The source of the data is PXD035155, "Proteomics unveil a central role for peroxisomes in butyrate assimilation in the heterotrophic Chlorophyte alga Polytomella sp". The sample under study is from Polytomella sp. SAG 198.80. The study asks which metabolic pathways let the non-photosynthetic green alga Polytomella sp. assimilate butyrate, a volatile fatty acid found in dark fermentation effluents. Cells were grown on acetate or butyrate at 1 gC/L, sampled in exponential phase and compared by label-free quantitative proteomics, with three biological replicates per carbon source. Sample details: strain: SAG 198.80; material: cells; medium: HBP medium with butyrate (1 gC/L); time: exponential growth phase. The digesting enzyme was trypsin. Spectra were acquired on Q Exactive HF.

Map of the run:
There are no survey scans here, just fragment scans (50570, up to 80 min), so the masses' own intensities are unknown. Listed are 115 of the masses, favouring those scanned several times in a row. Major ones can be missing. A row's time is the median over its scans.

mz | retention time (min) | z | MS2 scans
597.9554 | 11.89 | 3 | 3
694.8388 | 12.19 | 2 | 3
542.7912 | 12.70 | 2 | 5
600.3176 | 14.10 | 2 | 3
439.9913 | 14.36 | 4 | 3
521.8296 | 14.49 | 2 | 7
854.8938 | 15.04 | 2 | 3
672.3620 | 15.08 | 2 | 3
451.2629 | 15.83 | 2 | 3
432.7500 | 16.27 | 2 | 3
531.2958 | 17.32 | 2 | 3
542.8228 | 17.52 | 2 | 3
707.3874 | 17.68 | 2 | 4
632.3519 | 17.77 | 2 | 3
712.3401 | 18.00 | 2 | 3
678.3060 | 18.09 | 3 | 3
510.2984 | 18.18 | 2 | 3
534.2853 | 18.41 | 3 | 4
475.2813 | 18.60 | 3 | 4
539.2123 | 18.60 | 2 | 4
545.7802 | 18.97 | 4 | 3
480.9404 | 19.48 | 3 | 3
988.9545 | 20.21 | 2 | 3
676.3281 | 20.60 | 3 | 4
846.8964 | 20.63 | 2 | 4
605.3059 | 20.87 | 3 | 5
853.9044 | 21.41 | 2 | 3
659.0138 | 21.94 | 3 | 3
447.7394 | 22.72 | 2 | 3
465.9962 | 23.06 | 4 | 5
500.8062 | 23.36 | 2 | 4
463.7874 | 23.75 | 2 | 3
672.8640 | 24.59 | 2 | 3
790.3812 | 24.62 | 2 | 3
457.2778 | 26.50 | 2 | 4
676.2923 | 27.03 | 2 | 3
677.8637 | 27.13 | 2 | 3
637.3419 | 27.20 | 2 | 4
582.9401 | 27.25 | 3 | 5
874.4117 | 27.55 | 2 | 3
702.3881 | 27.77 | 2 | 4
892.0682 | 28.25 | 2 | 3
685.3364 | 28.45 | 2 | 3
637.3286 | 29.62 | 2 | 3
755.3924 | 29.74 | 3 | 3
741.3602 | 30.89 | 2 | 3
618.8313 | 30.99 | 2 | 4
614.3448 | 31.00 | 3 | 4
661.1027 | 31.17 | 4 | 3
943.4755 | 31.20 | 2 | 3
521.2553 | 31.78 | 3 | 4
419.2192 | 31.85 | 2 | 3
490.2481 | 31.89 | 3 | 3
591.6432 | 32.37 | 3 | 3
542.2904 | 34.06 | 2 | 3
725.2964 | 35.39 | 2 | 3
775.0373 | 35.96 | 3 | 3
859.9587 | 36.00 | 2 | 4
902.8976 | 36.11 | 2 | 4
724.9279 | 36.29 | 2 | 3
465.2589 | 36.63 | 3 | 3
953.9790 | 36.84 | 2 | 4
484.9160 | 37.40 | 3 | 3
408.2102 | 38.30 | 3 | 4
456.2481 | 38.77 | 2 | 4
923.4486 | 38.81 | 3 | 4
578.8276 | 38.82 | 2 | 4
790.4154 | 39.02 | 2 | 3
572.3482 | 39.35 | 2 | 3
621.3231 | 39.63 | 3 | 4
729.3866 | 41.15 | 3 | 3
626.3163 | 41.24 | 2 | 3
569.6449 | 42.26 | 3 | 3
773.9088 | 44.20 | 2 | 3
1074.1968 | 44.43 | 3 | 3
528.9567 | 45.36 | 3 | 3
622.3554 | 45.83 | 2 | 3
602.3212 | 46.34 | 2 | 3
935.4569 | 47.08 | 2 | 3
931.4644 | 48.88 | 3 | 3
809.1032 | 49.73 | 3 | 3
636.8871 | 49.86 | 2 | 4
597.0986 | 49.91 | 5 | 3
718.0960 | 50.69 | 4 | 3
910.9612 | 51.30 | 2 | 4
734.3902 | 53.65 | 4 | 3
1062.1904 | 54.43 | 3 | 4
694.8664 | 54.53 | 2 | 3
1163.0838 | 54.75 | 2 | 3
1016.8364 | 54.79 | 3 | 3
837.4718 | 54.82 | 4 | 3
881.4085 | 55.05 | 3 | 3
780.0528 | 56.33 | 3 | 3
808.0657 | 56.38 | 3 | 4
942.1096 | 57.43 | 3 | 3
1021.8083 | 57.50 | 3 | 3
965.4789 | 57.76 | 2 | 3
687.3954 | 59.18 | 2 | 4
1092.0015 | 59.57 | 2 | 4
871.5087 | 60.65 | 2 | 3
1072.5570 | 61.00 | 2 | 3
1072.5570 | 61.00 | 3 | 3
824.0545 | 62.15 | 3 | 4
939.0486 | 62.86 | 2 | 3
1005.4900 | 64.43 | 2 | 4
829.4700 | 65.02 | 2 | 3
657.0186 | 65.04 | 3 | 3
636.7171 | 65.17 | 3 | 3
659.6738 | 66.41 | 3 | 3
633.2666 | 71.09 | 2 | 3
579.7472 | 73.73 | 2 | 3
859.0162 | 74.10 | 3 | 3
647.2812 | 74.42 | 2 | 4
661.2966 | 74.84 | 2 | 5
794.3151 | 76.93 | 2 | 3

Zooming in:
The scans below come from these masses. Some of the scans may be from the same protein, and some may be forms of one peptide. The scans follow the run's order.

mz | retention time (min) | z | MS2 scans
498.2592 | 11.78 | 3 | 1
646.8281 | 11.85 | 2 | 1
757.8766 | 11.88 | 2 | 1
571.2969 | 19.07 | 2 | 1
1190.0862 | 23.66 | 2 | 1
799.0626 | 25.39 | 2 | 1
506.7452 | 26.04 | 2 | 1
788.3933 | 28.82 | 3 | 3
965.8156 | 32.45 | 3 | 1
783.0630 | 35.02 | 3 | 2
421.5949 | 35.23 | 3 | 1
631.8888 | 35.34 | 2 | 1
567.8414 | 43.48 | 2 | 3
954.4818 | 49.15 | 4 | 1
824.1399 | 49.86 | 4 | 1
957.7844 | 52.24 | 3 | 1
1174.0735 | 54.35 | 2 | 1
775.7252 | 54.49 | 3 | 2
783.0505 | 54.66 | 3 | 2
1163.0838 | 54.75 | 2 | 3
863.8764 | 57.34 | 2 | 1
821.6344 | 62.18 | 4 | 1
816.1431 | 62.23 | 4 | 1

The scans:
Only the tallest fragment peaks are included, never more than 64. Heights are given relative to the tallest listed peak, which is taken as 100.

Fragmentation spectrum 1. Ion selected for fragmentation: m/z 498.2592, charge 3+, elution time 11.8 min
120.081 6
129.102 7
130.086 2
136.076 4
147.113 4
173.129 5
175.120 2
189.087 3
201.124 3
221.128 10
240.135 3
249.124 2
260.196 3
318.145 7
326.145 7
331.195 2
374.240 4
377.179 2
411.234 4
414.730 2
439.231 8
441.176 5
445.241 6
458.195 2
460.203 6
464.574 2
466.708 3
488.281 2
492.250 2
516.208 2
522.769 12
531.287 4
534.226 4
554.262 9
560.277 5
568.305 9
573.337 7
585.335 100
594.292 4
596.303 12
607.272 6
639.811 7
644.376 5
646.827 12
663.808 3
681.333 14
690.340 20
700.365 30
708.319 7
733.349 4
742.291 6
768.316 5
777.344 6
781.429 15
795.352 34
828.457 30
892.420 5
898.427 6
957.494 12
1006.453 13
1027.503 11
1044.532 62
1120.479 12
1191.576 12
Assigned peaks: 147.113 = y1, 260.196 = y2, 374.240 = y3, 488.281 = y4, 585.335 = y5, 700.365 = y6, 828.457 = y7, 414.730 = y7^2, 957.494 = y8, 1044.532 = y9, 522.769 = y9^2, 596.303 = y10^2, 646.827 = y11^2, 690.340 = y12^2, 201.124 = b2, 560.277 = b10^2, 129.102 = y1-H2O, 130.086 = y1-NH3, 568.305 = y5-NH3, 1027.503 = y9-NH3, 681.333 = y12-H2O^2, 173.129 = a2, 492.250 = p-H2O^3, 189.087 = int. ST, 221.128 = int. TF-CO, 249.124 = int. TF, 326.145 = int. PNN, 439.231 = int. PNNI, 441.176 = int. DPNN, 460.203 = int. SEKD, 120.081 = immonium F
Suggested sequence: ISTFSEKDPNNIK, 99%
From: Glyceraldehyde-3-phosphate dehydrogenase (PPAR00522_LOCUS9514, A0A7S0V1G1, Polytomella parva)

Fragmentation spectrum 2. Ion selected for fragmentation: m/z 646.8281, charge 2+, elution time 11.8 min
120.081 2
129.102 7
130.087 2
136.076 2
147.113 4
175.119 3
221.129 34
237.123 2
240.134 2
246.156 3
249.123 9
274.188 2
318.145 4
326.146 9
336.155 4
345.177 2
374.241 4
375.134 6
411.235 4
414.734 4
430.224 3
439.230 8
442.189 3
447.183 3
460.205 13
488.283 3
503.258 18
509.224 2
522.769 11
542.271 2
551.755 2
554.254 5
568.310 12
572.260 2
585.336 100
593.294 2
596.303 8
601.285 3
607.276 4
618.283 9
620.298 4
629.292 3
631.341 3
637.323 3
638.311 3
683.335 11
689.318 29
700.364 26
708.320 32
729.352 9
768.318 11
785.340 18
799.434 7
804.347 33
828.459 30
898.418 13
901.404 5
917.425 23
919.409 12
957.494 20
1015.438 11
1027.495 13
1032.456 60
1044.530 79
Compared with scan 1, this peptide measures about 200.11 Da lighter. The peaks in common include that scan's y5, y6, y7, y7^2, y8, y9, y9^2 and y10^2.
Assigned peaks: 147.113 = y1, 374.241 = y3, 488.283 = y4, 585.336 = y5, 700.364 = y6, 828.459 = y7, 414.734 = y7^2, 957.494 = y8, 1044.530 = y9, 522.769 = y9^2, 596.303 = y10^2, 249.123 = b2, 336.155 = b3, 593.294 = b5, 708.320 = b6, 919.409 = b8, 129.102 = y1-H2O, 130.087 = y1-NH3, 568.310 = y5-NH3, 683.335 = y6-NH3, 318.145 = b3-H2O, 447.183 = b4-H2O, 901.404 = b8-H2O, 1015.438 = b9-H2O, 221.129 = a2, 638.311 = p-NH3^2, 326.146 = int. PNN, 345.177 = int. SEK, 439.230 = int. PNNI, 460.205 = int. SEKD, 120.081 = immonium F
Suggested sequence: TFSEKDPNNIK, 99%
From: Glyceraldehyde-3-phosphate dehydrogenase (PPAR00522_LOCUS9514, A0A7S0V1G1, Polytomella parva)

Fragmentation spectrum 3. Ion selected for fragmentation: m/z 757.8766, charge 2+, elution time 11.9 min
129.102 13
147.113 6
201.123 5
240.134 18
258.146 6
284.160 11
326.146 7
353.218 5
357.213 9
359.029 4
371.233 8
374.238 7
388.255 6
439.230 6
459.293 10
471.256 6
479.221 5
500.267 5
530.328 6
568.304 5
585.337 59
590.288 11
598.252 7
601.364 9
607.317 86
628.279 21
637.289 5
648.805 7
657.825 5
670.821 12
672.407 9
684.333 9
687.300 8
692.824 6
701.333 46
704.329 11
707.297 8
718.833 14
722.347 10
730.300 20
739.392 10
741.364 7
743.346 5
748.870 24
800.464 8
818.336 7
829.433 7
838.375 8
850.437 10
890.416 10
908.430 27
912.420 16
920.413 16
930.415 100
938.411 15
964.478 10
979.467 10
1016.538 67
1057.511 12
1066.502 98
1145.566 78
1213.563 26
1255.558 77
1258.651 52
Relative to scan 1, this peptide measures about 21.98 Da heavier. The peaks in common include scan 1's b2, y1, y3 and y5. Moved by the same mass, divided by the ion's charge: scan 1's y6 to 722.347, y7 to 850.437, y8 to 979.467, y9 to 1066.502, y11^2 to 657.825.
Assigned peaks: 147.113 = y1, 374.238 = y3, 585.337 = y5, 722.347 = y6, 850.437 = y7, 979.467 = y8, 1066.502 = y9, 1213.563 = y10, 657.825 = y11^2, 701.333 = y12^2, 201.123 = b2, 930.415 = b8, 1255.558 = b11, 628.279 = b11^2, 129.102 = y1-H2O, 357.213 = y3-NH3, 471.256 = y4-NH3, 568.304 = y5-NH3, 704.329 = y6-H2O, 648.805 = y11-H2O^2, 692.824 = y12-NH3^2, 284.160 = b3-H2O, 912.420 = b8-H2O, 748.870 = p-H2O^2, 240.134 = int. EK-H2O, 258.146 = int. EK, 326.146 = int. PNN, 439.230 = int. PNNI
Suggested sequence: ISTFSEKDPNNIK, carrying a sodium ion in place of a proton (+21.982 Da) at an undetermined site, 90%
From: Glyceraldehyde-3-phosphate dehydrogenase (PPAR00522_LOCUS9514, A0A7S0V1G1, Polytomella parva)

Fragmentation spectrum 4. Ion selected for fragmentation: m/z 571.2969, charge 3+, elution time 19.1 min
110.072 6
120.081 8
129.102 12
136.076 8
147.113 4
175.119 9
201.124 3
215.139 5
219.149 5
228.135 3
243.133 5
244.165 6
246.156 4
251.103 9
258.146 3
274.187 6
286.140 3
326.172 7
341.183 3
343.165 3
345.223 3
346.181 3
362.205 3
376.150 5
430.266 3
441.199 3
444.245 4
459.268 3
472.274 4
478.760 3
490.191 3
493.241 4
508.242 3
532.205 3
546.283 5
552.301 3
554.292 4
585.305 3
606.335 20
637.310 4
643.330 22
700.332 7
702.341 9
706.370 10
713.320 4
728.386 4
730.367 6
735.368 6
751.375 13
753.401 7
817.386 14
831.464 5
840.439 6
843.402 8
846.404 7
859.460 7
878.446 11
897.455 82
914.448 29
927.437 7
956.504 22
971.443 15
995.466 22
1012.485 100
Assigned peaks: 175.119 = y1, 346.181 = y3, 459.268 = y4, 606.335 = y5, 753.401 = y6, 840.439 = y7, 897.455 = y8, 1012.485 = y9, 258.146 = b3, 995.466 = y9-NH3, 554.292 = b6-H2O, 201.124 = int. TV, 228.135 = int. IN, 286.140 = int. VEG, 120.081 = immonium F
Suggested sequence: GTVEGKKDGSFFINGR, 99%
From: Glyceraldehyde-3-phosphate dehydrogenase (PPAR00522_LOCUS9514, A0A7S0V1G1, Polytomella parva)

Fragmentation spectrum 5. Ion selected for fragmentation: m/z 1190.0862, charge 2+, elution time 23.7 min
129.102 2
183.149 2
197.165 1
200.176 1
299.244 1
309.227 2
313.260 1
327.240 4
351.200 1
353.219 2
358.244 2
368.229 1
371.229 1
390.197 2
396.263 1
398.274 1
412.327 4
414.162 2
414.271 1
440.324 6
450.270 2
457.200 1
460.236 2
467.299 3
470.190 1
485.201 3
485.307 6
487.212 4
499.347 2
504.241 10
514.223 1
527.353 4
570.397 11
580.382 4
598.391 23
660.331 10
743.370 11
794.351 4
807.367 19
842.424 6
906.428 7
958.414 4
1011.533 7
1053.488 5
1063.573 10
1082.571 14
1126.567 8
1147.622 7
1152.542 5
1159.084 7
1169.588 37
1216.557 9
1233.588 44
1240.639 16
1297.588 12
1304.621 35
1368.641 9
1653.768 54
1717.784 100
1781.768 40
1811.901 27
Assigned peaks: 390.197 = y3, 504.241 = y4, 660.331 = y6, 807.367 = y7, 906.428 = y8, 1053.488 = y9, 1297.588 = y11, 1368.641 = y12, 1781.768 = y16, 327.240 = b3, 440.324 = b4, 527.353 = b5, 598.391 = b6, 1011.533 = b10, 1082.571 = b11, 129.102 = y1-H2O, 487.212 = y4-NH3, 743.370 = y7-CH4SO, 1233.588 = y11-CH4SO, 1304.621 = y12-CH4SO, 1717.784 = y16-CH4SO, 309.227 = b3-H2O, 580.382 = b6-H2O, 200.176 = a2, 299.244 = a3, 412.327 = a4, 570.397 = a6, 371.229 = int. VISA, 414.162 = int. PSND, 457.200 = int. VNNE, 485.201 = int. PSNDA
Suggested sequence: KVVISAPSNDAPM(ox)FVM(ox)GVNNEK, 99%
From: Glyceraldehyde-3-phosphate dehydrogenase (PPAR00522_LOCUS9514, A0A7S0V1G1, Polytomella parva)

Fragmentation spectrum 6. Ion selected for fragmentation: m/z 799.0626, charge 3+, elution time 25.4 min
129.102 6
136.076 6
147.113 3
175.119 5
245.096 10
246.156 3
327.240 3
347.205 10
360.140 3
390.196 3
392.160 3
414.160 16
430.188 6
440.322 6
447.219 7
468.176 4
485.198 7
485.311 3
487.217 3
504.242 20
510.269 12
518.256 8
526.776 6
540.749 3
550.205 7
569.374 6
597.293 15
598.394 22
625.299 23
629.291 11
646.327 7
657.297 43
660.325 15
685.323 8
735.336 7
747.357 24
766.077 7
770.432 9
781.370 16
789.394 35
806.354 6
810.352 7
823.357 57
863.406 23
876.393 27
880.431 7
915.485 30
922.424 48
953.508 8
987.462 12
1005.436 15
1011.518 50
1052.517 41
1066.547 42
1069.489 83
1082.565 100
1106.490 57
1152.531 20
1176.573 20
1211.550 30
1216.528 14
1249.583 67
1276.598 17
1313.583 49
Relative to scan 5, this peptide measures about 16.01 Da heavier. The peaks in common include that scan's b3, b4, b6, b11, y3, y4 and y6. Moved by the same mass: that scan's y7 to 823.357, y8 to 922.424, y9 to 1069.489, y11 to 1313.583.
Assigned peaks: 147.113 = y1, 390.196 = y3, 504.242 = y4, 660.325 = y6, 823.357 = y7, 922.424 = y8, 1069.489 = y9, 1216.528 = y10, 1313.583 = y11, 657.297 = y11^2, 327.240 = b3, 440.322 = b4, 598.394 = b6, 1082.565 = b11, 129.102 = y1-H2O, 487.217 = y4-NH3, 1152.531 = y10-CH4SO, 1249.583 = y11-CH4SO, 625.299 = y11-CH4SO^2, 392.160 = int. PM(ox)F, 414.160 = int. PSND, 485.198 = int. PSNDA
Suggested sequence: KVVISAPSNDAPM(ox)FVM(diox)GVNNEK, 90%
From: Glyceraldehyde-3-phosphate dehydrogenase (PPAR00522_LOCUS9514, A0A7S0V1G1, Polytomella parva)

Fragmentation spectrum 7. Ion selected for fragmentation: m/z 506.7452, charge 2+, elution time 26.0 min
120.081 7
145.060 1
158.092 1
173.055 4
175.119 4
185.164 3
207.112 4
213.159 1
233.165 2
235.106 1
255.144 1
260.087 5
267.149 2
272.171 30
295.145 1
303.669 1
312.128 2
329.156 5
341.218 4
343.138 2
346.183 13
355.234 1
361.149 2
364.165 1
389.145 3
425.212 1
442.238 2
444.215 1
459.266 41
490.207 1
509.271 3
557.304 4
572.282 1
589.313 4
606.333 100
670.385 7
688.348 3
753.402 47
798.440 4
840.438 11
Against scan 4, this peptide measures about 699.39 Da lighter. Shared peaks include that scan's y1, y3, y4, y5, y6 and y7.
Assigned peaks: 175.119 = y1, 346.183 = y3, 459.266 = y4, 606.333 = y5, 303.669 = y5^2, 753.402 = y6, 840.438 = y7, 173.055 = b2, 260.087 = b3, 158.092 = y1-NH3, 329.156 = y3-NH3, 442.238 = y4-NH3, 589.313 = y5-NH3, 389.145 = b4-H2O, 145.060 = a2, 207.112 = int. SF-CO, 235.106 = int. SF, 267.149 = int. FF-CO, 295.145 = int. FF, 120.081 = immonium F
Suggested sequence: DGSFFINGR, 99%
From: Glyceraldehyde-3-phosphate dehydrogenase (PPAR00522_LOCUS9514, A0A7S0V1G1, Polytomella parva)
Looks chimeric with: VLQLIGDPR, 2+, precursor 505.80. Ions: 213.159 = b2, 272.171 = y2, 341.218 = b3, 444.215 = y4, 557.304 = y5, 670.385 = y6, 798.440 = y7

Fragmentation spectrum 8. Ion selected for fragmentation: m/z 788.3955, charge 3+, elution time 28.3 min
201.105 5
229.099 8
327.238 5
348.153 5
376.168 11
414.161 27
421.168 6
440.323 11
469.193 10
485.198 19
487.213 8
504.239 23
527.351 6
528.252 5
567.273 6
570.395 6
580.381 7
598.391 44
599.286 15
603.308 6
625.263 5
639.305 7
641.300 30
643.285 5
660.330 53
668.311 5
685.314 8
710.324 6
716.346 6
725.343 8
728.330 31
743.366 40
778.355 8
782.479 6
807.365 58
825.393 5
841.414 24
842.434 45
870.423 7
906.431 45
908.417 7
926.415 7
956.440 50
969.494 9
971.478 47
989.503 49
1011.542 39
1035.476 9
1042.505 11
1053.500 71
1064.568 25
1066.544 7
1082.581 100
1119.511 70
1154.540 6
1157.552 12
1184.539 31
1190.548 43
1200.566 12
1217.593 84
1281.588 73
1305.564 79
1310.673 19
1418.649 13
Against scan 5, the neutral mass is about 15.99 Da lighter. Recurring here: scan 5's b6, b10, b11, y4, y6, y7, y8 and y9. Moved by the same mass: that scan's y11 to 1281.588.
Assigned peaks: 504.239 = y4, 603.308 = y5, 660.330 = y6, 807.365 = y7, 906.431 = y8, 1053.500 = y9, 1184.539 = y10, 1281.588 = y11, 641.300 = y11^2, 327.238 = b3, 440.323 = b4, 527.351 = b5, 598.391 = b6, 782.479 = b8, 1011.542 = b10, 1082.581 = b11, 1310.673 = b13, 487.213 = y4-NH3, 743.366 = y7-CH4SO, 842.434 = y8-CH4SO, 989.503 = y9-CH4SO, 1217.593 = y11-CH4SO, 668.311 = y12-NH3^2, 580.381 = b6-H2O, 1064.568 = b11-H2O, 570.395 = a6, 201.105 = int. PM-CO, 229.099 = int. PM, 376.168 = int. PMF, 414.161 = int. PSND, 485.198 = int. PSNDA
Suggested sequence: KVVISAPSNDAPMFVM(ox)GVNNEK, 99%
From: Glyceraldehyde-3-phosphate dehydrogenase (PPAR00522_LOCUS9514, A0A7S0V1G1, Polytomella parva)

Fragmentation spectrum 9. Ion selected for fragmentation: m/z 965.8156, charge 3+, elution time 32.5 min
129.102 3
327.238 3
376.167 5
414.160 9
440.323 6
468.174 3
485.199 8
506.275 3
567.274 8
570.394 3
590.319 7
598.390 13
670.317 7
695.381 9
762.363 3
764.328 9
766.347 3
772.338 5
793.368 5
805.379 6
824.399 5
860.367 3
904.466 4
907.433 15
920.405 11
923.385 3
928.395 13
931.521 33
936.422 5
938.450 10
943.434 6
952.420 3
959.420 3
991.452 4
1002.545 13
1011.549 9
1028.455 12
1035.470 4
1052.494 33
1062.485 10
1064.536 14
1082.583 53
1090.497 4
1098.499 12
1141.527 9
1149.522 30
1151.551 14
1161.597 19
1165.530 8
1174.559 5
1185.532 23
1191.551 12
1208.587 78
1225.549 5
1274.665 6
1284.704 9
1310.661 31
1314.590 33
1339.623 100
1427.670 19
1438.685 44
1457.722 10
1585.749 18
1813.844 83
Compared with scan 5, the neutral mass is about 516.27 Da heavier. Recurring here: that scan's b3, b4, b6, b10 and b11. Shifted by that mass: scan 5's y11 to 1813.844 (y16 here).
Assigned peaks: 567.274 = y5, 695.381 = y6, 824.399 = y7, 938.450 = y8, 1052.494 = y9, 1151.551 = y10, 1208.587 = y11, 1339.623 = y12, 670.317 = y12^2, 1438.685 = y13, 1585.749 = y14, 793.368 = y14^2, 1813.844 = y16, 907.433 = y16^2, 1149.522 = y21^2, 327.238 = b3, 440.323 = b4, 598.390 = b6, 1011.549 = b10, 506.275 = b10^2, 1082.583 = b11, 590.319 = b12^2, 1310.661 = b13, 1457.722 = b14, 129.102 = y1-H2O, 1035.470 = y9-NH3, 1191.551 = y11-NH3, 991.452 = y18-H2O^2, 570.394 = a6, 376.167 = int. PMF, 414.160 = int. PSND, 485.199 = int. PSNDA
Suggested sequence: KVVISAPSNDAPMFVMGVNNEKYDAAK, 99%
From: Glyceraldehyde-3-phosphate dehydrogenase (PPAR00522_LOCUS9514, A0A7S0V1G1, Polytomella parva)

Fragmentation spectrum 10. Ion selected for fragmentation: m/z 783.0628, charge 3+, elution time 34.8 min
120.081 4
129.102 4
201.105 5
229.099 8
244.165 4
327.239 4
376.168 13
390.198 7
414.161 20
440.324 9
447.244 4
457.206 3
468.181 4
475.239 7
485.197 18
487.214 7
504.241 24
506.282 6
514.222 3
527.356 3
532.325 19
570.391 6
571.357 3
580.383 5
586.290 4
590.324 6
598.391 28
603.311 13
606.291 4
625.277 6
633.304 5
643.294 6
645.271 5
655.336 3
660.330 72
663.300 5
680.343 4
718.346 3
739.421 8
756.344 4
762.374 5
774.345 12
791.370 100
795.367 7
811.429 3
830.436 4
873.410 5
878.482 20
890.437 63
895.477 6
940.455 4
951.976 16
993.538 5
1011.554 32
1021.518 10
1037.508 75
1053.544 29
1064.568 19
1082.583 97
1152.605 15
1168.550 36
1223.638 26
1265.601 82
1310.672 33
Compared with scan 8, the neutral mass is about 16.00 Da lighter. The peaks in common include that scan's b5, b6, b10, b11, b13, y4, y5 and y6. Moved by the same mass: that scan's y7 to 791.370, y8 to 890.437, y9 to 1037.508, y10 to 1168.550, y11 to 1265.601.
Assigned peaks: 390.198 = y3, 504.241 = y4, 603.311 = y5, 660.330 = y6, 791.370 = y7, 890.437 = y8, 1037.508 = y9, 1168.550 = y10, 1265.601 = y11, 633.304 = y11^2, 327.239 = b3, 440.324 = b4, 527.356 = b5, 598.391 = b6, 1011.554 = b10, 506.282 = b10^2, 1082.583 = b11, 590.324 = b12^2, 1310.672 = b13, 129.102 = y1-H2O, 487.214 = y4-NH3, 774.345 = y7-NH3, 873.410 = y8-NH3, 580.383 = b6-H2O, 993.538 = b10-H2O, 1064.568 = b11-H2O, 201.105 = int. PM-CO, 229.099 = int. PM, 376.168 = int. PMF, 414.161 = int. PSND, 457.206 = int. VNNE, 475.239 = int. PMFV, 485.197 = int. PSNDA, 663.300 = int. PMFVMG, 120.081 = immonium F
Suggested sequence: KVVISAPSNDAPMFVMGVNNEK, 99%
From: Glyceraldehyde-3-phosphate dehydrogenase (PPAR00522_LOCUS9514, A0A7S0V1G1, Polytomella parva)

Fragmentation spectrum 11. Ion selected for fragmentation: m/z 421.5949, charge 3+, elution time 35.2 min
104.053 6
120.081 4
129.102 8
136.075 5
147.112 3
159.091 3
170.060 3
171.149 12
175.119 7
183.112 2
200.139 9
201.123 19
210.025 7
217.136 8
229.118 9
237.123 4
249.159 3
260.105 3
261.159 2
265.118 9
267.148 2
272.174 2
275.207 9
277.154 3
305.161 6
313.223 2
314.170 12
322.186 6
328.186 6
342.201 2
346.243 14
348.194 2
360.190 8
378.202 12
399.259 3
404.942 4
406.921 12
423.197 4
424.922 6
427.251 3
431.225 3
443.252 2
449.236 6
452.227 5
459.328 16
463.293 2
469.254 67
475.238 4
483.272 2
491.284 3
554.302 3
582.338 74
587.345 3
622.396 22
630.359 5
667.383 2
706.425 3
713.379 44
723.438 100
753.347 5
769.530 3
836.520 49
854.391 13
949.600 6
Assigned peaks: 147.112 = y1, 275.207 = y2, 346.243 = y3, 459.328 = y4, 622.396 = y5, 723.438 = y6, 836.520 = y7, 949.600 = y8, 314.170 = b3, 427.251 = b4, 129.102 = y1-H2O, 171.149 = a2, 399.259 = a4, 313.223 = int. IAK, 328.186 = int. VDL, 342.201 = int. DLI, 360.190 = int. ITY-H2O, 378.202 = int. ITY, 443.252 = int. DLIT, 449.236 = int. TYIA, 491.284 = int. LITY, 136.075 = immonium Y
Suggested sequence: VVDLITYIAKK, 99%
From: a variant or close relative of Glyceraldehyde-3-phosphate dehydrogenase (PPAR00522_LOCUS9514, A0A7S0V1G1, Polytomella parva)

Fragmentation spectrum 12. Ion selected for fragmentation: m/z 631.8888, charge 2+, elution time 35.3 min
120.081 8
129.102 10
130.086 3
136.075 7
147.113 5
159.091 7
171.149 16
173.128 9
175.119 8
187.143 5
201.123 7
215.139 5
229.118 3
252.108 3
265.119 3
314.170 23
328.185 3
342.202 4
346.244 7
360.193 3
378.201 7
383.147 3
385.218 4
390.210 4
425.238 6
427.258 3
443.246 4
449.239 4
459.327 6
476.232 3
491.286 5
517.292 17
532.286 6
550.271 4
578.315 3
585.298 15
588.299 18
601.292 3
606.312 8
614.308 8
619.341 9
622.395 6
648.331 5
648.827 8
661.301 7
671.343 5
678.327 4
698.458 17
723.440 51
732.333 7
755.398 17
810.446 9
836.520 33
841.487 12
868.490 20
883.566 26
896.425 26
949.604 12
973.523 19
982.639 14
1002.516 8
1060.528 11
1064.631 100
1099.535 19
Same neutral mass as scan 11, in a different charge state and at about the same time. Shared peaks include scan 11's b4, y1, y3, y4, y5, y6, y7 and y8.
Assigned peaks: 147.113 = y1, 346.244 = y3, 459.327 = y4, 622.395 = y5, 723.440 = y6, 836.520 = y7, 949.604 = y8, 1064.631 = y9, 314.170 = b3, 427.258 = b4, 129.102 = y1-H2O, 130.086 = y1-NH3, 171.149 = a2, 328.185 = int. VDL, 342.202 = int. DLI, 360.193 = int. ITY-H2O, 378.201 = int. ITY, 443.246 = int. DLIT, 449.239 = int. TYIA, 491.286 = int. LITY, 136.075 = immonium Y
Suggested sequence: VVDLITYIAKK, 99%
From: a variant or close relative of Glyceraldehyde-3-phosphate dehydrogenase (PPAR00522_LOCUS9514, A0A7S0V1G1, Polytomella parva)

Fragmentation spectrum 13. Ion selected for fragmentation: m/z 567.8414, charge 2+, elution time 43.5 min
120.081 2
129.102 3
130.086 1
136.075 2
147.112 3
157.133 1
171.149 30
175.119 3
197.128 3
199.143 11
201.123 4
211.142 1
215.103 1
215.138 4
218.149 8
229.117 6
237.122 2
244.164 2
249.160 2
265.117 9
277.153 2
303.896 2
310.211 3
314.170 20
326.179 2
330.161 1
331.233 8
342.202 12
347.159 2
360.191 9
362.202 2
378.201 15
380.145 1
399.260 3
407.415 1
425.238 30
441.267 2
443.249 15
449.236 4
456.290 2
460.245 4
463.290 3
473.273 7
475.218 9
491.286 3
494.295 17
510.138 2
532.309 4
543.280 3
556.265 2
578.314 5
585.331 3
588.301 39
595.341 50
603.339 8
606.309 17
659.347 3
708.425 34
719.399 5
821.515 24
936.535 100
Against scan 11, the neutral mass is about 128.09 Da lighter. The peaks in common include scan 11's b3 and y1. Shifted by that mass: that scan's y3 to 218.149 (y2 here), y4 to 331.233 (y3 here), y5 to 494.295 (y4 here), y6 to 595.341 (y5 here), y7 to 708.425 (y6 here).
Assigned peaks: 147.112 = y1, 218.149 = y2, 331.233 = y3, 494.295 = y4, 595.341 = y5, 708.425 = y6, 821.515 = y7, 936.535 = y8, 199.143 = b2, 314.170 = b3, 129.102 = y1-H2O, 130.086 = y1-NH3, 201.123 = y2-NH3, 578.314 = y5-NH3, 171.149 = a2, 197.128 = int. IT-H2O, 215.103 = int. VD, 215.138 = int. IT, 229.117 = int. DL, 237.122 = int. TY-CO, 249.160 = int. YI-CO, 265.117 = int. TY, 277.153 = int. YI, 342.202 = int. DLI, 360.191 = int. ITY-H2O, 378.201 = int. ITY, 441.267 = int. VDLI, 443.249 = int. DLIT, 449.236 = int. TYIA, 491.286 = int. LITY, 136.075 = immonium Y
Suggested sequence: VVDLITYIAK, 99%
From: a variant or close relative of Glyceraldehyde-3-phosphate dehydrogenase (PPAR00522_LOCUS9514, A0A7S0V1G1, Polytomella parva)

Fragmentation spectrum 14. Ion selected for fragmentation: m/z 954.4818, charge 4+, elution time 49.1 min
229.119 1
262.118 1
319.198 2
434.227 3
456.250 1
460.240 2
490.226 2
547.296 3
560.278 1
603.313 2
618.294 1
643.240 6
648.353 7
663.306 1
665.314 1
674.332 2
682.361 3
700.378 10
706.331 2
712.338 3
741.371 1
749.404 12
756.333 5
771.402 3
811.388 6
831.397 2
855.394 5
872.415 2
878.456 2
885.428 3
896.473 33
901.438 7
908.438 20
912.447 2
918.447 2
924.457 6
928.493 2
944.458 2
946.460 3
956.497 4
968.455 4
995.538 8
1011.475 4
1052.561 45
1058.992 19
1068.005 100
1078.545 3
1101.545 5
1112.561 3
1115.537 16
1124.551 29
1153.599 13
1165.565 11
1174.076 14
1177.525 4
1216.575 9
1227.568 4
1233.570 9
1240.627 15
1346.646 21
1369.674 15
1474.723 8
Assigned peaks: 319.198 = y3, 434.227 = y4, 648.353 = y6, 749.404 = y7, 896.473 = y8, 995.538 = y9, 1052.561 = y10, 1153.599 = y11, 1240.627 = y12, 1369.674 = y13, 665.314 = b6, 908.438 = b8, 560.278 = b10^2, 1233.570 = b11, 1346.646 = b12, 946.460 = b17^2, 1068.005 = b20^2, 712.338 = b20^3, 1124.551 = b21^2, 1174.076 = b22^2, 878.456 = y8-H2O, 1058.992 = b20-H2O^2, 1115.537 = b21-H2O^2, 1165.565 = b22-NH3^2, 229.119 = int. DI
Suggested sequence: ISTFSEKDPNNIKW(ox)GSAGADIVVESTGVFTTLDTAK, 65%
From: Glyceraldehyde-3-phosphate dehydrogenase (PPAR00522_LOCUS9514, A0A7S0V1G1, Polytomella parva), if the peptide is right

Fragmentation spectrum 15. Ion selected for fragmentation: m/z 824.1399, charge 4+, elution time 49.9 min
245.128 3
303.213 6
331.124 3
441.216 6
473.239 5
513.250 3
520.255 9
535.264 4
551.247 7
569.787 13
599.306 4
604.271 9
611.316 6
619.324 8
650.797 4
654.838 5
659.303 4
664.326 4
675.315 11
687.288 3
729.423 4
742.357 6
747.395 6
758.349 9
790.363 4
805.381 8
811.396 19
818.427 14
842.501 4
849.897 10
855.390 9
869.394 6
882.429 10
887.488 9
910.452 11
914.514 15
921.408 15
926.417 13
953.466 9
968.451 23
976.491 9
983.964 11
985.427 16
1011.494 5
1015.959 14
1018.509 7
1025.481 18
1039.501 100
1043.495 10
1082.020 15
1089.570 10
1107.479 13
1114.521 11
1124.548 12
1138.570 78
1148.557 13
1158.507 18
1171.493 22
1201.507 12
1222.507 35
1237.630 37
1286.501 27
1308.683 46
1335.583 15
Assigned peaks: 441.216 = y3, 604.271 = y4, 675.315 = y5, 985.427 = y7, 1171.493 = y9, 1286.501 = y10, 599.306 = b5, 811.396 = b7, 910.452 = b8, 1039.501 = b9, 520.255 = b9^2, 1138.570 = b10, 569.787 = b10^2, 1237.630 = b11, 619.324 = b11^2, 1308.683 = b12, 654.838 = b12^2, 611.316 = y5-CH4SO, 758.349 = y6-CH4SO, 921.408 = y7-CH4SO, 1107.479 = y9-CH4SO, 1222.507 = y10-CH4SO, 1335.583 = y11-CH4SO, 1082.020 = b20-NH3^2, 245.128 = int. PF, 473.239 = int. DPFI, 659.303 = int. PFIDGE
Suggested sequence: IAEERPDVEVVAINDPFIDGEYM(ox)AYM(ox)FK, 90%
From: Glyceraldehyde-3-phosphate dehydrogenase (PPAR00522_LOCUS9514, A0A7S0V1G1, Polytomella parva)

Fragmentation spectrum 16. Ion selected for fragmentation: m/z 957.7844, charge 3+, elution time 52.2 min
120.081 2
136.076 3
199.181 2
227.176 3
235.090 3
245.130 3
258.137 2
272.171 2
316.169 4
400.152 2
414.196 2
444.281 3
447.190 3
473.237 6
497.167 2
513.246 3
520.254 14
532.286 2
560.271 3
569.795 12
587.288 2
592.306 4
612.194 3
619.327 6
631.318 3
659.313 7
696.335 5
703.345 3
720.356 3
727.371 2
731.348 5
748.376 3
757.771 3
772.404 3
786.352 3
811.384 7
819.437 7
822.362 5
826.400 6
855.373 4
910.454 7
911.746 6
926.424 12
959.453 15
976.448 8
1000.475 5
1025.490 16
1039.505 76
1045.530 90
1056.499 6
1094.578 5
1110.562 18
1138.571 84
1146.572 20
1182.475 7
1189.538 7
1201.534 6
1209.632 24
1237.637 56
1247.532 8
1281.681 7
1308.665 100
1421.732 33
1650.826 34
Against scan 15, this peptide measures about 422.20 Da lighter. Recurring here: that scan's b8, b9, b9^2, b10, b10^2, b11, b11^2 and b12.
Assigned peaks: 400.152 = y3, 811.384 = b7, 910.454 = b8, 1039.505 = b9, 520.254 = b9^2, 1138.571 = b10, 569.795 = b10^2, 1237.637 = b11, 619.327 = b11^2, 1308.665 = b12, 1650.826 = b15, 1146.572 = b21-NH3^2, 414.196 = int. AIND, 473.237 = int. DPFI, 497.167 = int. GEYM(ox), 120.081 = immonium F, 136.076 = immonium Y
Suggested sequence: IAEERPDVEVVAINDPFIDGEYM(ox)AY, 90%
From: Glyceraldehyde-3-phosphate dehydrogenase (PPAR00522_LOCUS9514, A0A7S0V1G1, Polytomella parva)

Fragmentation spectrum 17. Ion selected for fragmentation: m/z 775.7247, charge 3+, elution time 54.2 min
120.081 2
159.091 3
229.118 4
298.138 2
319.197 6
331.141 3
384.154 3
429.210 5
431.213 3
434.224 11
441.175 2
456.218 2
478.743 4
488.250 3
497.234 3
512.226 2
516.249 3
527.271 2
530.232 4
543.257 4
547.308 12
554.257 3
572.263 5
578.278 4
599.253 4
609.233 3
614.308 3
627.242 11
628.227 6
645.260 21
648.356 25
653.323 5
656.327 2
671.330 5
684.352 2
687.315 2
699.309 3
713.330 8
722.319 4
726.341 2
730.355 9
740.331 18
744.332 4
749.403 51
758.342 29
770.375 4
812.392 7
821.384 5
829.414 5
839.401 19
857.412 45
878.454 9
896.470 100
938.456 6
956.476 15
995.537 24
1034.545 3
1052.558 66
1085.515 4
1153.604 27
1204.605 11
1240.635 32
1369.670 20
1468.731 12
Assigned peaks: 319.197 = y3, 434.224 = y4, 547.308 = y5, 648.356 = y6, 749.403 = y7, 896.470 = y8, 995.537 = y9, 1052.558 = y10, 1153.604 = y11, 1240.635 = y12, 1369.670 = y13, 1468.731 = y14, 331.141 = b3, 530.232 = b6, 645.260 = b7, 758.342 = b8, 857.412 = b9, 956.476 = b10, 1085.515 = b11, 878.454 = y8-H2O, 1034.545 = y10-H2O, 512.226 = b6-H2O, 627.242 = b7-H2O, 740.331 = b8-H2O, 839.401 = b9-H2O, 938.456 = b10-H2O, 829.414 = a9, 229.118 = int. DI, 431.213 = int. TTLD, 120.081 = immonium F, 159.091 = immonium W
Suggested sequence: WGSAGADIVVESTGVFTTLDTAK, 98%
From: Glyceraldehyde-3-phosphate dehydrogenase (PPAR00522_LOCUS9514, A0A7S0V1G1, Polytomella parva)

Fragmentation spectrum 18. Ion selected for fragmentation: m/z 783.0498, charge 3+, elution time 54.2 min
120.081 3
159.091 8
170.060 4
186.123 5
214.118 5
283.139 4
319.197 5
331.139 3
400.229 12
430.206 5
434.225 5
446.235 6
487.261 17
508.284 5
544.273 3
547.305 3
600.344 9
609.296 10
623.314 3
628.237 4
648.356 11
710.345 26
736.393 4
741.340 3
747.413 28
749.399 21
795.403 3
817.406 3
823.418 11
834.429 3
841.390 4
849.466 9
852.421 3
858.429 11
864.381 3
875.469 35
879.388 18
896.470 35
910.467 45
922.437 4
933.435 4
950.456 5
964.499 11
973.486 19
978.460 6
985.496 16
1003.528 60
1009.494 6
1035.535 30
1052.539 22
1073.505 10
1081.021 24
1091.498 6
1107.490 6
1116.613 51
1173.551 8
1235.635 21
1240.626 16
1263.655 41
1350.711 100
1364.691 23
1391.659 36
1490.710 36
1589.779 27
Against scan 17, this peptide measures about 21.98 Da heavier. Shared peaks include that scan's b3, y3, y4, y5, y6, y7, y8 and y12. Shifted by that mass: that scan's b11 to 1107.490, y13 to 1391.659, y14 to 1490.710.
Assigned peaks: 319.197 = y3, 434.225 = y4, 547.305 = y5, 648.356 = y6, 749.399 = y7, 896.470 = y8, 1240.626 = y12, 1391.659 = y13, 1490.710 = y14, 1589.779 = y15, 795.403 = y15^2, 973.486 = y19^2, 1052.539 = y21^2, 1081.021 = y22^2, 331.139 = b3, 1107.490 = b11, 1035.535 = y10-NH3, 964.499 = y19-H2O^2, 120.081 = immonium F, 159.091 = immonium W
Suggested sequence: WGSAGADIVVESTGVFTTLDTAK with a sodium ion in place of a proton (+21.982 Da); the site is not settled, 90%
From: Glyceraldehyde-3-phosphate dehydrogenase (PPAR00522_LOCUS9514, A0A7S0V1G1, Polytomella parva)

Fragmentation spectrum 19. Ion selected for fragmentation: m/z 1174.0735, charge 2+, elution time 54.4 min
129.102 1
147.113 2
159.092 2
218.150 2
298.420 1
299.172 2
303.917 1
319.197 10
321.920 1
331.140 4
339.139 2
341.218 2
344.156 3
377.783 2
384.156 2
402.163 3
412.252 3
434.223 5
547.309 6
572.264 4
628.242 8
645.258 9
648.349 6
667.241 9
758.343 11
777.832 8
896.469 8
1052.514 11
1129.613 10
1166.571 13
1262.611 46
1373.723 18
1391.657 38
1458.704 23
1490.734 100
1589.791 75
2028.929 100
The same neutral mass as scan 18, in a different charge state and at about the same time. Shared peaks include that scan's y3, y4, y5, y6, y8, y13, y14 and y15.
Assigned peaks: 147.113 = y1, 218.150 = y2, 319.197 = y3, 434.223 = y4, 547.309 = y5, 648.349 = y6, 896.469 = y8, 1391.657 = y13, 1490.734 = y14, 1589.791 = y15, 1052.514 = y21^2, 331.140 = b3, 645.258 = b7, 758.343 = b8, 2028.929 = b20, 129.102 = y1-H2O, 159.092 = immonium W
Suggested sequence: WGSAGADIVVESTGVFTTLDTAK + a sodium ion in place of a proton (+21.982 Da) (site open), 90%
From: Glyceraldehyde-3-phosphate dehydrogenase (PPAR00522_LOCUS9514, A0A7S0V1G1, Polytomella parva)

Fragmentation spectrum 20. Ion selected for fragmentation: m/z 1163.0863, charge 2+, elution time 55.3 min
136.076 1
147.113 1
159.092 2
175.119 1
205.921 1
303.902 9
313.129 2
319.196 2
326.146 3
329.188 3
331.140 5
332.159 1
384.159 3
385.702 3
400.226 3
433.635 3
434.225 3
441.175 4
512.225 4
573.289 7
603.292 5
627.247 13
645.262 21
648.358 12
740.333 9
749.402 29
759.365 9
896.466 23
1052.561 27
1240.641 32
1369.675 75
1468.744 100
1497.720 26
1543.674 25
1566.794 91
The same neutral mass as scan 17, at another charge. The peaks in common include scan 17's y4, y6, y7, y8, y10, y12, y13 and y14.
Assigned peaks: 147.113 = y1, 319.196 = y3, 434.225 = y4, 648.358 = y6, 749.402 = y7, 896.466 = y8, 1052.561 = y10, 1240.641 = y12, 1369.675 = y13, 1468.744 = y14, 331.140 = b3, 645.262 = b7, 313.129 = b3-H2O, 384.159 = b4-H2O, 512.225 = b6-H2O, 627.247 = b7-H2O, 740.333 = b8-H2O, 159.092 = immonium W
Suggested sequence: WGSAGADIVVESTGVFTTLDTAK, 98%
From: Glyceraldehyde-3-phosphate dehydrogenase (PPAR00522_LOCUS9514, A0A7S0V1G1, Polytomella parva)

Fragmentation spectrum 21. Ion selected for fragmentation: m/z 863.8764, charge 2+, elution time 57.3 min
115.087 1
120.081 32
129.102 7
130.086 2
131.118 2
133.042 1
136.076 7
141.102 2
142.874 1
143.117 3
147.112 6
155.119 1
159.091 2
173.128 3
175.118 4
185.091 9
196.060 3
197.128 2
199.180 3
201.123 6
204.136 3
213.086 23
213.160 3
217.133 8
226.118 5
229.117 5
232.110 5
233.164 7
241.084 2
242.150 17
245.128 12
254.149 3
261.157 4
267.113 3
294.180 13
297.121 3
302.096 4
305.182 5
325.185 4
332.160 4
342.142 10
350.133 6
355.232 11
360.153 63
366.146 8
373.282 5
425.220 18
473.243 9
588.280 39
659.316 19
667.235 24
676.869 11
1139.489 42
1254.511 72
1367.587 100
Assigned peaks: 147.112 = y1, 294.180 = y2, 425.220 = y3, 588.280 = y4, 659.316 = y5, 1254.511 = y10, 1367.587 = y11, 213.086 = b2, 360.153 = b3, 473.243 = b4, 129.102 = y1-H2O, 130.086 = y1-NH3, 342.142 = b3-H2O, 185.091 = a2, 332.160 = a3, 201.123 = int. ID-CO, 217.133 = int. PF-CO, 229.117 = int. ID, 233.164 = int. FI-CO, 245.128 = int. PF, 261.157 = int. FI, 302.096 = int. DGE, 350.133 = int. GEY, 366.146 = int. YMA, 120.081 = immonium F, 136.076 = immonium Y
Suggested sequence: DPFIDGEYMAYMFK, 99%
From: Glyceraldehyde-3-phosphate dehydrogenase (PPAR00522_LOCUS9514, A0A7S0V1G1, Polytomella parva)

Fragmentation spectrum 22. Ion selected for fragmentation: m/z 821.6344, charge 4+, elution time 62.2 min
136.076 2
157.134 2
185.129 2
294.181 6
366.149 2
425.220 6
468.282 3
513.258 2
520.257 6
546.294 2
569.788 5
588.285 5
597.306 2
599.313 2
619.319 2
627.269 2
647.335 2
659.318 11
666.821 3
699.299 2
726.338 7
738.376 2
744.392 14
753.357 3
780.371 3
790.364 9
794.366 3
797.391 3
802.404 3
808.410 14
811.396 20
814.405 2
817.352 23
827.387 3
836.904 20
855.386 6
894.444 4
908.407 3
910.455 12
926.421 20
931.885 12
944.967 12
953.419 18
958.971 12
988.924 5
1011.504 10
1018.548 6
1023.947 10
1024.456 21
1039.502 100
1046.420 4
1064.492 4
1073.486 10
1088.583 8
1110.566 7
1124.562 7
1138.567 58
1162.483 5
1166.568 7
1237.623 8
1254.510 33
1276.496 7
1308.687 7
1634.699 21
Against scan 15, this peptide measures about 10.02 Da lighter. Recurring here: scan 15's b8, b9, b9^2, b10, b10^2, b11, b11^2 and b12.
Assigned peaks: 294.181 = y2, 425.220 = y3, 588.285 = y4, 659.318 = y5, 790.364 = y6, 953.419 = y7, 1254.510 = y10, 931.885 = y15^2, 1023.947 = y17^2, 1073.486 = y18^2, 185.129 = b2, 599.313 = b5, 811.396 = b7, 910.455 = b8, 1039.502 = b9, 520.257 = b9^2, 1138.567 = b10, 569.788 = b10^2, 1237.623 = b11, 619.319 = b11^2, 1308.687 = b12, 836.904 = b15^2, 958.971 = b17^2, 1064.492 = y18-H2O^2, 794.366 = b7-NH3, 157.134 = a2, 1011.504 = a9, 366.149 = int. YMA, 136.076 = immonium Y, 1024.456 = y17^2+i
Suggested sequence: IAEERPDVEVVAINDPFIDGEYMAYMFK with a sodium ion in place of a proton (+21.982 Da) (unlocalised), 90%
From: Glyceraldehyde-3-phosphate dehydrogenase (PPAR00522_LOCUS9514, A0A7S0V1G1, Polytomella parva)

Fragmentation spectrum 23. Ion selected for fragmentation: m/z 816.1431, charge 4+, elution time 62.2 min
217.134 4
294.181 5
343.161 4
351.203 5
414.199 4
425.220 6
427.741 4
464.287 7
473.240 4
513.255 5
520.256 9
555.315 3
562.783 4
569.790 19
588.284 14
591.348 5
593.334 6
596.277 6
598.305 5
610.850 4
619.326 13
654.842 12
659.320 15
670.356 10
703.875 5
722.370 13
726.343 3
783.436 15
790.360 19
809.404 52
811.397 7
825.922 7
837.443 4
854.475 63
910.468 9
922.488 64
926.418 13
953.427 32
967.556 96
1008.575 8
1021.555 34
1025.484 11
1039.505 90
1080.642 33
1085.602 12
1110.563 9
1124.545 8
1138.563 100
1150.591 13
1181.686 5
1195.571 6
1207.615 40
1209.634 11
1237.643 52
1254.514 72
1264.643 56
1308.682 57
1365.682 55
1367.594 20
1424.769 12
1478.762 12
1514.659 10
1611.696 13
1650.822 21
Compared with scan 22, this peptide measures about 21.97 Da lighter. The peaks in common include scan 22's b12, y2, y3, y4, y5, y6, y7 and y10. Shifted by that mass, divided by the ion's charge: scan 22's b15^2 to 825.922.
Assigned peaks: 294.181 = y2, 425.220 = y3, 588.284 = y4, 659.320 = y5, 790.360 = y6, 953.427 = y7, 1254.514 = y10, 1367.594 = y11, 1514.659 = y12, 1611.696 = y13, 811.397 = b7, 910.468 = b8, 1039.505 = b9, 520.256 = b9^2, 1138.563 = b10, 569.790 = b10^2, 1237.643 = b11, 619.326 = b11^2, 1308.682 = b12, 654.842 = b12^2, 1650.822 = b15, 825.922 = b15^2, 343.161 = int. IND, 414.199 = int. AIND, 473.240 = int. DPFI
Suggested sequence: IAEERPDVEVVAINDPFIDGEYMAYMFK, 99%
From: Glyceraldehyde-3-phosphate dehydrogenase (PPAR00522_LOCUS9514, A0A7S0V1G1, Polytomella parva)
Looks chimeric with: KANLQDIAILTGGEVISEELGFK, 3+, precursor 815.78. Ions: 351.203 = y3, 464.287 = y4, 670.356 = b6, 722.370 = y6, 783.436 = b7, 809.404 = y7, 854.475 = b8, 922.488 = y8, 967.556 = b9, 1021.555 = y9, 1080.642 = b10, 1150.591 = y10, 1181.686 = b11, 1207.615 = y11, 1264.643 = y12, 1365.682 = y13, 1424.769 = b14, 1478.762 = y14

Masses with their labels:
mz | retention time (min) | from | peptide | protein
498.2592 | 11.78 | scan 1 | ISTFSEKDPNNIK | Glyceraldehyde-3-phosphate dehydrogenase (A0A7S0V1G1)
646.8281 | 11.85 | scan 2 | TFSEKDPNNIK | Glyceraldehyde-3-phosphate dehydrogenase (A0A7S0V1G1)
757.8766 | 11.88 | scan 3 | ISTFSEKDPNNIK with a sodium ion in place of a proton (+21.982 Da); the site is not settled | Glyceraldehyde-3-phosphate dehydrogenase (A0A7S0V1G1)
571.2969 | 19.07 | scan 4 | GTVEGKKDGSFFINGR | Glyceraldehyde-3-phosphate dehydrogenase (A0A7S0V1G1)
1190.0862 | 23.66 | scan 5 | KVVISAPSNDAPM(ox)FVM(ox)GVNNEK | Glyceraldehyde-3-phosphate dehydrogenase (A0A7S0V1G1)
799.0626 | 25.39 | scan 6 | KVVISAPSNDAPM(ox)FVM(diox)GVNNEK | Glyceraldehyde-3-phosphate dehydrogenase (A0A7S0V1G1)
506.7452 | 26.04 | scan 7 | DGSFFINGR | Glyceraldehyde-3-phosphate dehydrogenase (A0A7S0V1G1)
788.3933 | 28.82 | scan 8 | KVVISAPSNDAPMFVM(ox)GVNNEK | Glyceraldehyde-3-phosphate dehydrogenase (A0A7S0V1G1)
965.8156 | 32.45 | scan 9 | KVVISAPSNDAPMFVMGVNNEKYDAAK | Glyceraldehyde-3-phosphate dehydrogenase (A0A7S0V1G1)
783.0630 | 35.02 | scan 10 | KVVISAPSNDAPMFVMGVNNEK | Glyceraldehyde-3-phosphate dehydrogenase (A0A7S0V1G1)
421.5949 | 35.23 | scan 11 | VVDLITYIAKK | a variant or close relative of Glyceraldehyde-3-phosphate dehydrogenase (A0A7S0V1G1)
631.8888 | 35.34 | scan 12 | VVDLITYIAKK | a variant or close relative of Glyceraldehyde-3-phosphate dehydrogenase (A0A7S0V1G1)
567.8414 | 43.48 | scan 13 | VVDLITYIAK | a variant or close relative of Glyceraldehyde-3-phosphate dehydrogenase (A0A7S0V1G1)
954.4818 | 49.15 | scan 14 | ISTFSEKDPNNIKW(ox)GSAGADIVVESTGVFTTLDTAK (uncertain) | Glyceraldehyde-3-phosphate dehydrogenase (A0A7S0V1G1), if the peptide is right
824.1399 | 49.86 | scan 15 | IAEERPDVEVVAINDPFIDGEYM(ox)AYM(ox)FK | Glyceraldehyde-3-phosphate dehydrogenase (A0A7S0V1G1)
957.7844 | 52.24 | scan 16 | IAEERPDVEVVAINDPFIDGEYM(ox)AY | Glyceraldehyde-3-phosphate dehydrogenase (A0A7S0V1G1)
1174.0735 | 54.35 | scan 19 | WGSAGADIVVESTGVFTTLDTAK plus a sodium ion in place of a proton (+21.982 Da), site not determined | Glyceraldehyde-3-phosphate dehydrogenase (A0A7S0V1G1)
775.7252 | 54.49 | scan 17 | WGSAGADIVVESTGVFTTLDTAK | Glyceraldehyde-3-phosphate dehydrogenase (A0A7S0V1G1)
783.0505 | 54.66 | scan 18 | WGSAGADIVVESTGVFTTLDTAK plus a sodium ion in place of a proton (+21.982 Da), site not determined | Glyceraldehyde-3-phosphate dehydrogenase (A0A7S0V1G1)
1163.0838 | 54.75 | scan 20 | WGSAGADIVVESTGVFTTLDTAK | Glyceraldehyde-3-phosphate dehydrogenase (A0A7S0V1G1)
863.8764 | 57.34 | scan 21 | DPFIDGEYMAYMFK | Glyceraldehyde-3-phosphate dehydrogenase (A0A7S0V1G1)
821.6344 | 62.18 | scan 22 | IAEERPDVEVVAINDPFIDGEYMAYMFK plus a sodium ion in place of a proton (+21.982 Da), site not determined | Glyceraldehyde-3-phosphate dehydrogenase (A0A7S0V1G1)
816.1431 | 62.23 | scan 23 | IAEERPDVEVVAINDPFIDGEYMAYMFK | Glyceraldehyde-3-phosphate dehydrogenase (A0A7S0V1G1)

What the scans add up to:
- Scans 1, 2, 3, 4, 5, 6, 7, 8, 9, 10, 11, 12, 13, 15, 16, 17, 18, 19, 20, 21, 22 and 23: 12 peptides of Glyceraldehyde-3-phosphate dehydrogenase (PPAR00522_LOCUS9514, A0A7S0V1G1, Polytomella parva) or of its close relatives. Scan 14 may belong here too.